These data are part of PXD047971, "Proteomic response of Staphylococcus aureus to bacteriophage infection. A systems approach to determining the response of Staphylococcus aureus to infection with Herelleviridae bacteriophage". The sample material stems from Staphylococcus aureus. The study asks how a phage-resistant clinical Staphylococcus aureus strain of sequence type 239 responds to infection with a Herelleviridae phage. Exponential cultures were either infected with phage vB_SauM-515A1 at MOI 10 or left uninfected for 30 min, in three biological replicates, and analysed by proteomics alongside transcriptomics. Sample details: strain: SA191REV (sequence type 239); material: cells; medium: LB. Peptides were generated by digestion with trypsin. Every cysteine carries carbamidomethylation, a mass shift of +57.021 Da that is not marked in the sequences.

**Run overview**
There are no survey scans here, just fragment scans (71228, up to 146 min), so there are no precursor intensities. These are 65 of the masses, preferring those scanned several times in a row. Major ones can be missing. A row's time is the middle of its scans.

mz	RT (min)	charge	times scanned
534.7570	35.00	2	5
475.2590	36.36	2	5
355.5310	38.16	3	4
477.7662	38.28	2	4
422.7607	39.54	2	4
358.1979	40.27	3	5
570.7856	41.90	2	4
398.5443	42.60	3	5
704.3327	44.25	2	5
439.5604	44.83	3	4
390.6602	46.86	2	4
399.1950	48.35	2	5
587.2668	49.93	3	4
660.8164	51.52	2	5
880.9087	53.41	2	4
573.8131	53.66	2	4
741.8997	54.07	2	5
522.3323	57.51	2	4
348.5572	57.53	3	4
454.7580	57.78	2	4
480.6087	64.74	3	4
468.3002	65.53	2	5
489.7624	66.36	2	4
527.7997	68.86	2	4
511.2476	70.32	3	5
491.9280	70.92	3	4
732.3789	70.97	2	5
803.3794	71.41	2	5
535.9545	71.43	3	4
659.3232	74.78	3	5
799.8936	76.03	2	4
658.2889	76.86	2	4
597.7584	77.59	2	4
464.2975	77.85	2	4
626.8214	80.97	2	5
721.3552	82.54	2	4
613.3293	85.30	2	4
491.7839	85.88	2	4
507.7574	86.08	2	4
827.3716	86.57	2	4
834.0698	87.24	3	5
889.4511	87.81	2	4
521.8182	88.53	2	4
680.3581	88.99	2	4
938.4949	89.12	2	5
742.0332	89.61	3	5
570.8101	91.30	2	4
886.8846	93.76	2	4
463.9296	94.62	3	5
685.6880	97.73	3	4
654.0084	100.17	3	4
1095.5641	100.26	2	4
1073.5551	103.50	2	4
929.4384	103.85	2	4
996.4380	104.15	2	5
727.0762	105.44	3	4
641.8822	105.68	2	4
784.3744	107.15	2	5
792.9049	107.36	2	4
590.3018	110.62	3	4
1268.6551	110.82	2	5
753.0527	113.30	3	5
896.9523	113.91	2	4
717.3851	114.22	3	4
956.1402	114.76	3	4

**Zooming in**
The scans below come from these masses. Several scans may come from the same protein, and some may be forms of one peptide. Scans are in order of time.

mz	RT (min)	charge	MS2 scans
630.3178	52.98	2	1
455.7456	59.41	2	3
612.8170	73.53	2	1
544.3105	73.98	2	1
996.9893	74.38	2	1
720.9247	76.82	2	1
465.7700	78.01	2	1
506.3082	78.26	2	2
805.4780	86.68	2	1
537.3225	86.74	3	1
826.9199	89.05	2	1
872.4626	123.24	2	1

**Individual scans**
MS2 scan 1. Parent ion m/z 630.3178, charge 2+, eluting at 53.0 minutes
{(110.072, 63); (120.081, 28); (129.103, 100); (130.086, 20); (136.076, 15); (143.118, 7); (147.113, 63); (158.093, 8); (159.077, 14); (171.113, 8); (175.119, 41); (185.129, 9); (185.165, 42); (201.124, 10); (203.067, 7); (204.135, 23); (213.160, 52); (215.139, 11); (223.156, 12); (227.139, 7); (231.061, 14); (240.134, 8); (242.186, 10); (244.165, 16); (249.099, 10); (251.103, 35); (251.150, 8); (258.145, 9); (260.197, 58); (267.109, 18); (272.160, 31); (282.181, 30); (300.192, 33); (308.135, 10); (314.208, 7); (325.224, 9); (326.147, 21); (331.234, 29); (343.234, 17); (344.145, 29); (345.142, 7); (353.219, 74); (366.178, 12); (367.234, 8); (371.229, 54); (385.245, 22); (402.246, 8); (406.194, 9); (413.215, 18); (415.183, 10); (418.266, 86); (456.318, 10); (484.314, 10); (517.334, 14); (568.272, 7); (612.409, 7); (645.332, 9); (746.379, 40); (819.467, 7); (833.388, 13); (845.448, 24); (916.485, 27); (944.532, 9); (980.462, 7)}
Annotated peaks: 175.119 is y1 +R; 402.246 is y3 +VQ; 645.332 is y5 +NE; 746.379 is y6 +T; 845.448 is y7 +V; 916.485 is y8 +A; 231.061 is b2 +DD; 344.145 is b3 +I; 415.183 is b4 +A; 158.093 is y1-NH3; 203.067 is a2
Match: DDIAVTNEVQR
Probability: 0.90

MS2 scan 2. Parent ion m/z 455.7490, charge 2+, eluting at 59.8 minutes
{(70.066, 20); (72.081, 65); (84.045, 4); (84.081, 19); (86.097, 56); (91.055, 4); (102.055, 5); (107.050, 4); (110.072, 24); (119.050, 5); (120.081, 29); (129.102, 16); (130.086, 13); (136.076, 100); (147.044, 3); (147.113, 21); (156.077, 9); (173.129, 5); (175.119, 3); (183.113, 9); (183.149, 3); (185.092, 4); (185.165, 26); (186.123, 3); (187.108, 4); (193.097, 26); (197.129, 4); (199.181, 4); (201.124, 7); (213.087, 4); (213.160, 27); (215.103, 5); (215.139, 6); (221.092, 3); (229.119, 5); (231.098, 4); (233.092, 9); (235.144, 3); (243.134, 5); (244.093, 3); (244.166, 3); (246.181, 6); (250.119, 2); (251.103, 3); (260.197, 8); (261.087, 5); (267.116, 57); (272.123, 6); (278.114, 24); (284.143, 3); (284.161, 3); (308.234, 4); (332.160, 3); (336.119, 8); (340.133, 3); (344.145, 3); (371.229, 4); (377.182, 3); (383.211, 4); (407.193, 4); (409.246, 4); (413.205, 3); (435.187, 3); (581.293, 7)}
Annotated peaks: 147.113 is y1 +K; 260.197 is y2 +I; 221.092 is b2 +GY; 129.102 is y1-H2O; 130.086 is y1-NH3; 371.229 is y3-H2O; 193.097 is a2; 84.045 is imm E-H2O; 84.081 is imm K-NH3; 86.097 is imm L/I; 102.055 is imm E; 136.076 is imm Y
Match: GYSLTEIK
Probability: 0.80
Lower-ranked matches: another sequence or form (prob. 0.20)

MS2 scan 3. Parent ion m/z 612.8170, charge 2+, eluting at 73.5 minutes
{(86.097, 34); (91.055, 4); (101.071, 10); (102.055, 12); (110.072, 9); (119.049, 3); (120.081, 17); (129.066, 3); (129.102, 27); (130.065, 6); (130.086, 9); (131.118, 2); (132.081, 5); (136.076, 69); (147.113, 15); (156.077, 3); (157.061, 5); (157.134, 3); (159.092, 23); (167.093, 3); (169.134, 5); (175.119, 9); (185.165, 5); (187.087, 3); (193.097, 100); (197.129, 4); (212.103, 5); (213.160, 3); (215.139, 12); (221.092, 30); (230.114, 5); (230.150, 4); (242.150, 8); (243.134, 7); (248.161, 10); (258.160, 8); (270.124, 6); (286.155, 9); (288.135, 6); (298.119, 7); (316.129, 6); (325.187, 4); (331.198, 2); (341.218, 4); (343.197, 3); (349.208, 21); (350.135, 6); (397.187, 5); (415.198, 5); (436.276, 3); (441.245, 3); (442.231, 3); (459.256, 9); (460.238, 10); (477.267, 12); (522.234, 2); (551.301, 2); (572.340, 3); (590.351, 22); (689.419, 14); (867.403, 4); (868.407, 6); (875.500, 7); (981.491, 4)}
Annotated peaks: 147.113 is y1 +K; 248.161 is y2 +T; 349.208 is y3 +T; 477.267 is y4 +Q; 590.351 is y5 +I; 689.419 is y6 +V; 875.500 is y7 +W; 221.092 is b2 +GY; 350.135 is b3 +E; 129.102 is y1-H2O; 130.086 is y1-NH3; 230.150 is y2-H2O; 331.198 is y3-H2O; 459.256 is y4-H2O; 460.238 is y4-NH3; 572.340 is y5-H2O; 193.097 is a2; 185.165 is int VI-CO; 212.103 is int QT-H2O; 213.160 is int VI; 230.114 is int QT; 242.150 is int IQ; 258.160 is int WV-CO; 286.155 is int WV; 288.135 is int EW-CO; 298.119 is int EW-H2O; 316.129 is int EW; 325.187 is int IQT-H2O; 341.218 is int VIQ; 343.197 is int IQT; 397.187 is int EWV-H2O; 415.198 is int EWV; 86.097 is imm L/I; 101.071 is imm Q; 102.055 is imm E; 136.076 is imm Y; 159.092 is imm W
Match: GYEWVIQTTK
Probability: 0.99

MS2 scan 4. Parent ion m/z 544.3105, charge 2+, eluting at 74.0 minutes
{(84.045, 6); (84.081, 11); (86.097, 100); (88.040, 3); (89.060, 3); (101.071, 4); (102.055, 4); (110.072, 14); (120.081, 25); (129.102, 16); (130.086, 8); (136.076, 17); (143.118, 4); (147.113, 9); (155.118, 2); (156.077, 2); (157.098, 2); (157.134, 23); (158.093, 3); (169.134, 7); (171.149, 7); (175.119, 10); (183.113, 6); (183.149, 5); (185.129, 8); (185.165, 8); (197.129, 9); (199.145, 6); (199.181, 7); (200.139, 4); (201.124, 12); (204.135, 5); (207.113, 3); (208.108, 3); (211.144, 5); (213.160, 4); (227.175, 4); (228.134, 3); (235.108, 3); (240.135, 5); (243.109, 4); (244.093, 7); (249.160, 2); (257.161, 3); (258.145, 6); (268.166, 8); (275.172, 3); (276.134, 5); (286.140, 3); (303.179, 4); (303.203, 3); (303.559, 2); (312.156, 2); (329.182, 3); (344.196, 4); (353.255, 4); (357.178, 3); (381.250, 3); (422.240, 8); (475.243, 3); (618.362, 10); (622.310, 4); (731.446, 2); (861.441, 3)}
Annotated peaks: 147.113 is y1 +K; 275.172 is y2 +Q; 422.240 is y3 +F; 618.362 is y5 +PV; 731.446 is y6 +L; 185.129 is b2 +LA; 357.178 is b4 +GD; 129.102 is y1-H2O; 130.086 is y1-NH3; 257.161 is y2-H2O; 258.145 is y2-NH3; 157.134 is a2; 329.182 is a4; 169.134 is int PV-CO; 183.149 is int LP-CO; 197.129 is int PV; 211.144 is int LP; 244.093 is int AGD; 276.134 is int FQ; 286.140 is int GDL; 344.196 is int PVF; 84.045 is imm Q-NH3; 84.081 is imm K-NH3; 86.097 is imm L/I; 88.040 is imm D; 101.071 is imm Q; 120.081 is imm F
Match: LAGDLPVFQK
Probability: 0.99

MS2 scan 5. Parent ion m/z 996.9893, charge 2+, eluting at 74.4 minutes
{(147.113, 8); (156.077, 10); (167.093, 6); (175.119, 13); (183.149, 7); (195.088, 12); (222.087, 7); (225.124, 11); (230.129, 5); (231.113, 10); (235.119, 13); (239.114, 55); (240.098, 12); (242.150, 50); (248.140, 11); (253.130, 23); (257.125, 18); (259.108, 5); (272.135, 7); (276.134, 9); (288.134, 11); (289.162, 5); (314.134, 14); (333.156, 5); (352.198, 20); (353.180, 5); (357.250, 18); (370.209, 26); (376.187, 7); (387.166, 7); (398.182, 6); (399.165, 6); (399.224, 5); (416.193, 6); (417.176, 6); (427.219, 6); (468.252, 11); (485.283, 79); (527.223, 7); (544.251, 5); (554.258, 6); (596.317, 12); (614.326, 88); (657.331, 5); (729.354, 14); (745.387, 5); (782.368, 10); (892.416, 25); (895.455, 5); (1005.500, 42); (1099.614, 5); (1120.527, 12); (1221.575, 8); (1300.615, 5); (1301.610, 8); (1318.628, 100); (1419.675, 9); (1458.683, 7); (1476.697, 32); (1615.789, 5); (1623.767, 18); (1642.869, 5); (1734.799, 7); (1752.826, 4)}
Annotated peaks: 175.119 is y1 +R; 289.162 is y2 +N; 485.283 is y4 +PV; 614.326 is y5 +E; 729.354 is y6 +D; 892.416 is y7 +Y; 1005.500 is y8 +I; 1120.527 is y9 +D; 1221.575 is y10 +T; 1318.628 is y11 +P; 1419.675 is y12 +T; 1476.697 is y13 +G; 1623.767 is y14 +F; 242.150 is b2 +IQ; 370.209 is b3 +Q; 272.135 is y2-NH3; 468.252 is y4-NH3; 596.317 is y5-H2O; 1300.615 is y11-H2O; 1301.610 is y11-NH3; 1458.683 is y13-H2O; 1734.799 is y15-NH3; 225.124 is b2-NH3; 352.198 is b3-H2O; 353.180 is b3-NH3; 657.331 is b6-H2O; 248.140 is int QF-CO; 257.125 is int QQ; 276.134 is int QF; 314.134 is int PTD; 333.156 is int QFG; 427.219 is int PTDI
Match: IQQFGTPTDIYDEPVNR
Probability: 0.99
Another precursor seems to contribute: THLSDLDIANQSTLQPIK, charge 2, m/z 997.53; its peaks: 147.113 is y1; 239.114 is b2; 357.250 is y3; 554.258 is b5; 782.368 is b7; 895.455 is b8; 1099.614 is y10; 1642.869 is y15

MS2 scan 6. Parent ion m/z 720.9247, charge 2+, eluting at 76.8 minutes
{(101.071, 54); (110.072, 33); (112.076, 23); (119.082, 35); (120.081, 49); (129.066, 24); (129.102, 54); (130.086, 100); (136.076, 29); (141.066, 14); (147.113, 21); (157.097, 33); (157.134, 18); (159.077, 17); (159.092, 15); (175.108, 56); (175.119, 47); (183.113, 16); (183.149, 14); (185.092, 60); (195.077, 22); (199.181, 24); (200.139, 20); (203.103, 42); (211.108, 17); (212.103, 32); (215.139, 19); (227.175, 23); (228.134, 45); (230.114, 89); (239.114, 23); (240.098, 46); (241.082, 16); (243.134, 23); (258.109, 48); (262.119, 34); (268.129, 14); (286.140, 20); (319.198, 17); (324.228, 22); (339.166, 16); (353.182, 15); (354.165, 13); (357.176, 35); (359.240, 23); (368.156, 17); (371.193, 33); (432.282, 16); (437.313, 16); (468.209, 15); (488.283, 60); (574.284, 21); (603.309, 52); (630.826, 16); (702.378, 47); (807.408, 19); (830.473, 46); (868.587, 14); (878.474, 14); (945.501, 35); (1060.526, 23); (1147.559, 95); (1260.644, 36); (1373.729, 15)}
Annotated peaks: 147.113 is y1 +K; 319.198 is y3 +TA; 432.282 is y4 +I; 868.587 is y8; 129.102 is y1-H2O; 130.086 is y1-NH3; 200.139 is y2-H2O; 239.114 is b2-H2O; 240.098 is b2-NH3; 368.156 is b3-NH3; 878.474 is b8-H2O; 101.071 is a1
Match: QQQSTPIIIITAK
Probability: 0.90
Another precursor seems to contribute: TTTQVQELISDDKVDEIAR, charge 3, m/z 721.04; its peaks: 175.119 is y1; 203.103 is b2; 359.240 is y3; 488.283 is y4; 603.309 is y5; 702.378 is y6; 830.473 is y7; 945.501 is y8; 1060.526 is y9; 1147.559 is y10; 1260.644 is y11; 1373.729 is y12

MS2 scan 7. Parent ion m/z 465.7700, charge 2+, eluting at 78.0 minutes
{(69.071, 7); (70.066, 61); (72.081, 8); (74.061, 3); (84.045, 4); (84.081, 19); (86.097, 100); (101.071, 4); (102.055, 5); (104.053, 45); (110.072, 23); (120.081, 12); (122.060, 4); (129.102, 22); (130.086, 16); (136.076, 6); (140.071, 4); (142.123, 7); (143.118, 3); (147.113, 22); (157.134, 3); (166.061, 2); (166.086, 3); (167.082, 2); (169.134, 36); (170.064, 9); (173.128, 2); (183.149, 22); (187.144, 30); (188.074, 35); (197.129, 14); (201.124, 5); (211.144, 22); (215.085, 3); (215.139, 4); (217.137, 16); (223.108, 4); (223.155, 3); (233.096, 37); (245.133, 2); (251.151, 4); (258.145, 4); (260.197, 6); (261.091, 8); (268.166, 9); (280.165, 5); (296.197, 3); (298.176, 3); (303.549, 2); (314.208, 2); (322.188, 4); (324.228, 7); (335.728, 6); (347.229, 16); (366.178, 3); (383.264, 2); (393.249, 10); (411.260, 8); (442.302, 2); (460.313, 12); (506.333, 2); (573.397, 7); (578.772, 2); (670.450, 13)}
Annotated peaks: 147.113 is y1 +K; 260.197 is y2 +L; 347.229 is y3 +S; 460.313 is y4 +L; 573.397 is y5 +L; 670.450 is y6 +P; 335.728 is y6++; 261.091 is b2 +ME; 129.102 is y1-H2O; 130.086 is y1-NH3; 442.302 is y4-H2O; 233.096 is a2; 173.128 is int LS-CO; 183.149 is int PL-CO; 201.124 is int LS; 211.144 is int PL; 296.197 is int LLS-H2O; 314.208 is int LLS; 324.228 is int PLL; 411.260 is int PLLS; 70.066 is imm P; 84.045 is imm E-H2O; 84.081 is imm K-NH3; 86.097 is imm L/I; 102.055 is imm E; 104.053 is imm M
Match: MEPLLSLK
Probability: 0.99

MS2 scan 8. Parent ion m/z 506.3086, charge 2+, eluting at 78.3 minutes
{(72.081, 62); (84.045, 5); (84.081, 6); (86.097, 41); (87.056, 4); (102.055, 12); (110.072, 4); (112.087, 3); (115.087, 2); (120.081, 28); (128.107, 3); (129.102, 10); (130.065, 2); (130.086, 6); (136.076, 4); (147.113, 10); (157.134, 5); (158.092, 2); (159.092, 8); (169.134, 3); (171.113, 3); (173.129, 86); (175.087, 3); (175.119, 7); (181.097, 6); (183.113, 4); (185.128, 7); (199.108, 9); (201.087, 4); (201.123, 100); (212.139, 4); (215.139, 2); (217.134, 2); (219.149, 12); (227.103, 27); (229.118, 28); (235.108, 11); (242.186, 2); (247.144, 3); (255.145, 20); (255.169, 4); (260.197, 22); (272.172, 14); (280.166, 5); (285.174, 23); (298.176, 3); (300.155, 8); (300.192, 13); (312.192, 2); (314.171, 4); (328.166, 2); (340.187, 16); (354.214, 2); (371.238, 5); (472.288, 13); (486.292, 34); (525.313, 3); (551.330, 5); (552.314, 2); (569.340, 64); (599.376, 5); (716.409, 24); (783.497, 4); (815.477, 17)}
Annotated peaks: 147.113 is y1 +K; 260.197 is y2 +I; 486.292 is y4 +PE; 599.376 is y5 +L; 300.192 is y5++; 783.497 is y7 +AL; 229.118 is b2 +VE; 300.155 is b3 +A; 129.102 is y1-H2O; 130.086 is y1-NH3; 242.186 is y2-H2O; 201.123 is a2; 314.171 is int EAL; 340.187 is int LPE; 72.081 is imm V; 84.045 is imm E-H2O; 84.081 is imm K-NH3; 86.097 is imm L/I; 102.055 is imm E
Match: VEALLPEIK
Probability: 0.98

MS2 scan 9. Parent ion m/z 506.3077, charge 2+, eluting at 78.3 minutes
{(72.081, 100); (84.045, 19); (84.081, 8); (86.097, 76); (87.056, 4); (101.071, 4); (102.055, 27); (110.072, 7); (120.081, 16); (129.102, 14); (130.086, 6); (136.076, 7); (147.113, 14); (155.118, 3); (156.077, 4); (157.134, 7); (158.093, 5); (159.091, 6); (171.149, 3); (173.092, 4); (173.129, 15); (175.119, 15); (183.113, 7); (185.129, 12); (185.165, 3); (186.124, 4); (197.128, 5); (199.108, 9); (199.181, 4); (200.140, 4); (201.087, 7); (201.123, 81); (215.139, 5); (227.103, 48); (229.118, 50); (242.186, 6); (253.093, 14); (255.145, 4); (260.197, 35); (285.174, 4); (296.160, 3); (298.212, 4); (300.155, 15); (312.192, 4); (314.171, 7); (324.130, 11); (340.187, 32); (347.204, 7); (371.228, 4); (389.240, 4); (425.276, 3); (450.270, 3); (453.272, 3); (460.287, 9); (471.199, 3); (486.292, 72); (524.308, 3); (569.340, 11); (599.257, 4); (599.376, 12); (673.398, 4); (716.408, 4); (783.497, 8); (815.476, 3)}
The same precursor as scan 8 and at about the same time. Shared peaks include that scan's b2, b3, y1, y2, y4, y5 and y7.
Annotated peaks: 147.113 is y1 +K; 260.197 is y2 +I; 389.240 is y3 +E; 486.292 is y4 +P; 599.376 is y5 +L; 783.497 is y7 +AL; 229.118 is b2 +VE; 300.155 is b3 +A; 129.102 is y1-H2O; 130.086 is y1-NH3; 242.186 is y2-H2O; 371.228 is y3-H2O; 201.123 is a2; 157.134 is int AL-CO; 173.092 is int EA-CO; 185.129 is int AL; 199.108 is int PE-CO; 201.087 is int EA; 227.103 is int PE; 296.160 is int EAL-H2O; 298.212 is int ALL; 314.171 is int EAL; 340.187 is int LPE; 453.272 is int LLPE; 72.081 is imm V; 84.045 is imm E-H2O; 84.081 is imm K-NH3; 86.097 is imm L/I; 102.055 is imm E
Match: VEALLPEIK
Probability: 0.99
Another precursor seems to contribute: DHAFQIENVITAR, charge 3, m/z 505.26; its peaks: 175.119 is y1; 253.093 is b2; 324.130 is b3; 347.204 is y3; 460.287 is y4; 471.199 is b4; 599.257 is b5; 673.398 is y6

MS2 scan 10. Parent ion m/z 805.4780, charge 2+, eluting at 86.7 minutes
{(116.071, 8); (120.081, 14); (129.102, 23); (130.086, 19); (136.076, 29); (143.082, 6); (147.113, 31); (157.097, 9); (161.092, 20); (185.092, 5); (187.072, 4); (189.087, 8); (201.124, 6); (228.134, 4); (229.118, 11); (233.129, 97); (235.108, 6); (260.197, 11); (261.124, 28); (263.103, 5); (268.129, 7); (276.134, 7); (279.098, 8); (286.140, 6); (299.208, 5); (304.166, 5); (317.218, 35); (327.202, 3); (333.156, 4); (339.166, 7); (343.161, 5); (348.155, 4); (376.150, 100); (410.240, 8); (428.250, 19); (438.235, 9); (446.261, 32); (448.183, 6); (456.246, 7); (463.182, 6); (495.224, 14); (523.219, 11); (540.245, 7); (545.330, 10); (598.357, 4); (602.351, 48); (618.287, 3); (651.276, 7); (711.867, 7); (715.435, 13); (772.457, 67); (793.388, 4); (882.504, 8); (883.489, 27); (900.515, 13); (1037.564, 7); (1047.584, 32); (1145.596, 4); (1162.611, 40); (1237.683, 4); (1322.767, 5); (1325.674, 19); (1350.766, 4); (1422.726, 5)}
Annotated peaks: 147.113 is y1 +K; 260.197 is y2 +I; 229.118 is b2 +VE; 1037.564 is b9; 1237.683 is b11 +IS; 1350.766 is b12 +L; 129.102 is y1-H2O; 130.086 is y1-NH3; 201.124 is a2; 1322.767 is a12
Match: VEVVIRPEDISLIK
Probability: 0.90

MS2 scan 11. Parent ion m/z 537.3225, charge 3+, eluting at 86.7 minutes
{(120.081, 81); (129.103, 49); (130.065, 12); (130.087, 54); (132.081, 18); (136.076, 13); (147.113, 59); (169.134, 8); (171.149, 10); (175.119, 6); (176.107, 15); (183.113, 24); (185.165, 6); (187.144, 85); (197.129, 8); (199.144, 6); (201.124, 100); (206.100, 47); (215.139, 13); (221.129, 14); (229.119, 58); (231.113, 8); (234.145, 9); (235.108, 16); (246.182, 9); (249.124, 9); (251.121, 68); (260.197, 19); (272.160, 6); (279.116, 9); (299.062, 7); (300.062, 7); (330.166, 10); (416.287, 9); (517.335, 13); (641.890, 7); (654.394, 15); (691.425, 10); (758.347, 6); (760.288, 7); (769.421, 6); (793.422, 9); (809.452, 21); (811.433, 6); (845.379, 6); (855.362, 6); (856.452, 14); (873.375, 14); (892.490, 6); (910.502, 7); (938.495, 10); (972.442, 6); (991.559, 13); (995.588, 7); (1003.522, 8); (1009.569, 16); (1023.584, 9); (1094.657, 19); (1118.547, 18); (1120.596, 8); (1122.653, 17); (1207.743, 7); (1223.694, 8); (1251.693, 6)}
Same neutral mass as scan 10, at another charge and at about the same time. Recurring here: scan 10's b2, y1 and y2.
Annotated peaks: 147.113 is y1 +K; 260.197 is y2 +I; 187.144 is y3++ +L; 641.890 is y11++; 691.425 is y12++ +V; 229.119 is b2 +VE; 129.103 is y1-H2O; 130.087 is y1-NH3; 201.124 is a2
Match: VEVVIRPEDISLIK
Probability: 0.90
Another precursor seems to contribute: MFTIDFSDHTGLVK, charge 3, m/z 537.60; its peaks: 246.182 is y2; 279.116 is b2; 416.287 is y4; 517.335 is y5; 654.394 is y6; 769.421 is y7; 856.452 is y8; 1003.522 is y9; 1118.547 is y10

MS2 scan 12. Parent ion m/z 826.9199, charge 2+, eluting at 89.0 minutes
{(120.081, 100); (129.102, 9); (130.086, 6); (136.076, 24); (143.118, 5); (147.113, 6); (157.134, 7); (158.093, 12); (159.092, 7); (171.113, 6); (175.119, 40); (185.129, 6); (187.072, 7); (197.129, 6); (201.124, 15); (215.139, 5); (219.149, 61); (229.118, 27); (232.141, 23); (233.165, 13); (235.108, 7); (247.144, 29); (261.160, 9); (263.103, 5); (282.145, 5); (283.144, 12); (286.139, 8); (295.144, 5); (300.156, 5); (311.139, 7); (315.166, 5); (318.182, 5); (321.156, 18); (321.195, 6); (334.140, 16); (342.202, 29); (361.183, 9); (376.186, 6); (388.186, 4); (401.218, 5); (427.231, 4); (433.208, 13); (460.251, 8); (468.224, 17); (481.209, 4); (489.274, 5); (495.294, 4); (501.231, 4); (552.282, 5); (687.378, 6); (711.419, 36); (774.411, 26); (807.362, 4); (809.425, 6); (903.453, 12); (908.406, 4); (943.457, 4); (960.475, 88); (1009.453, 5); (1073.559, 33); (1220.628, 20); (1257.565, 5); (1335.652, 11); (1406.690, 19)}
Annotated peaks: 175.119 is y1 +R; 232.141 is y2 +G; 361.183 is y3 +E; 460.251 is y4 +V; 687.378 is y6 +NI; 774.411 is y7 +S; 903.453 is y8 +E; 960.475 is y9 +G; 1073.559 is y10 +I; 1220.628 is y11 +F; 1335.652 is y12 +D; 1406.690 is y13 +A; 247.144 is b2 +FV; 318.182 is b3 +A; 433.208 is b4 +D; 158.093 is y1-NH3; 943.457 is y9-NH3; 219.149 is a2; 143.118 is int VA-CO; 171.113 is int VA; 187.072 is int AD; 201.124 is int VE-CO; 229.118 is int VE; 233.165 is int FI-CO; 235.108 is int DF-CO; 261.160 is int FI; 263.103 is int DF; 282.145 is int IGE-H2O; 286.139 is int VAD; 300.156 is int IGE; 315.166 is int SNI; 334.140 is int ADF; 342.202 is int IVE; 376.186 is int DFI; 120.081 is imm F
Match: FVADFIGESNIVEGR
Probability: 0.99

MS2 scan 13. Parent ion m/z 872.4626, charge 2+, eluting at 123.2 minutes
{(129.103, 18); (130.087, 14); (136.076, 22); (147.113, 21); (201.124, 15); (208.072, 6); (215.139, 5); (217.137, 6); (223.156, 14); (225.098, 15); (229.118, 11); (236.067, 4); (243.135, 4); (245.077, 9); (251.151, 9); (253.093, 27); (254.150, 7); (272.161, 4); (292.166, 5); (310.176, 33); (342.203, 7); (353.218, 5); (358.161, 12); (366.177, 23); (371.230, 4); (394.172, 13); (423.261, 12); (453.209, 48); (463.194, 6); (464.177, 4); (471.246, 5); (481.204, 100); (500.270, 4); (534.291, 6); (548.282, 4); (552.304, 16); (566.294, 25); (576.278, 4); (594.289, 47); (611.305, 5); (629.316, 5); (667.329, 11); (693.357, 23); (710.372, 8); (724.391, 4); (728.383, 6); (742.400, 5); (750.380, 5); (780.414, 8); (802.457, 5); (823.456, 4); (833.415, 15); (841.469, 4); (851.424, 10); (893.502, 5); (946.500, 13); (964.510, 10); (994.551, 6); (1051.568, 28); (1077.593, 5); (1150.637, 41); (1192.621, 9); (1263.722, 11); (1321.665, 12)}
Annotated peaks: 147.113 is y1 +K; 310.176 is y2 +Y; 423.261 is y3 +L; 552.304 is y4 +E; 667.329 is y5 +D; 780.414 is y6 +L; 893.502 is y7 +L; 994.551 is y8 +T; 1051.568 is y9 +G; 1150.637 is y10 +V; 1263.722 is y11 +I; 229.118 is b2 +DI; 481.204 is b4 +DH; 594.289 is b5 +I; 693.357 is b6 +V; 750.380 is b7 +G; 851.424 is b8 +T; 964.510 is b9 +L; 1077.593 is b10 +L; 1192.621 is b11 +D; 1321.665 is b12 +E; 129.103 is y1-H2O; 130.087 is y1-NH3; 292.166 is y2-H2O; 534.291 is y4-H2O; 463.194 is b4-H2O; 576.278 is b5-H2O; 833.415 is b8-H2O; 946.500 is b9-H2O; 201.124 is a2; 453.209 is a4; 566.294 is a5; 215.139 is int TL; 223.156 is int HI-CO; 225.098 is int DH-CO; 243.135 is int EL; 245.077 is int DE; 251.151 is int HI; 253.093 is int DH; 254.150 is int GTL-H2O; 272.161 is int GTL; 342.203 is int LLD; 358.161 is int LDE; 366.177 is int IDH; 371.230 is int IVGT; 471.246 is int LLDE; 136.076 is imm Y
Match: DIDHIVGTLLDELYK
Probability: 0.99

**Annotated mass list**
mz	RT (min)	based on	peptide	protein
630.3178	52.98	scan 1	DDIAVTNEVQR	dhaK
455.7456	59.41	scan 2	GYSLTEIK (uncertain)	dhaK, if the peptide is right
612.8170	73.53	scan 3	GYEWVIQTTK	potA
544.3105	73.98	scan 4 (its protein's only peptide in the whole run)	LAGDLPVFQK	EamA domain-containing protein (A0AAP8CQ69) (rests on one peptide)
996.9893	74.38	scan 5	IQQFGTPTDIYDEPVNR	potA
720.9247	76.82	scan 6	QQQSTPIIIITAK	arlR
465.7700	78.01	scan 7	MEPLLSLK	potA
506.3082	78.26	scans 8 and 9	VEALLPEIK	dhaK
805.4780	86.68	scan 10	VEVVIRPEDISLIK	potA
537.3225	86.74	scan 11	VEVVIRPEDISLIK	potA
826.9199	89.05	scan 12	FVADFIGESNIVEGR	potA
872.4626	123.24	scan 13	DIDHIVGTLLDELYK	dhaK

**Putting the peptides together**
- Scans 1, 8, 9 and 13: 3 peptides of Dihydroxyacetone kinase (dhaK, W8USS9). These scans cover residues 133-143, 173-181 and 226-240 of its 322 residues. Scan 2 may belong here too.
- Scans 3, 5, 7, 10, 11 and 12: 5 peptides of Spermidine/putrescine import ATP-binding protein PotA (potA, Q99V03). These scans cover residues 1-8, 213-244, 271-284 and 313-322 of its 364 residues.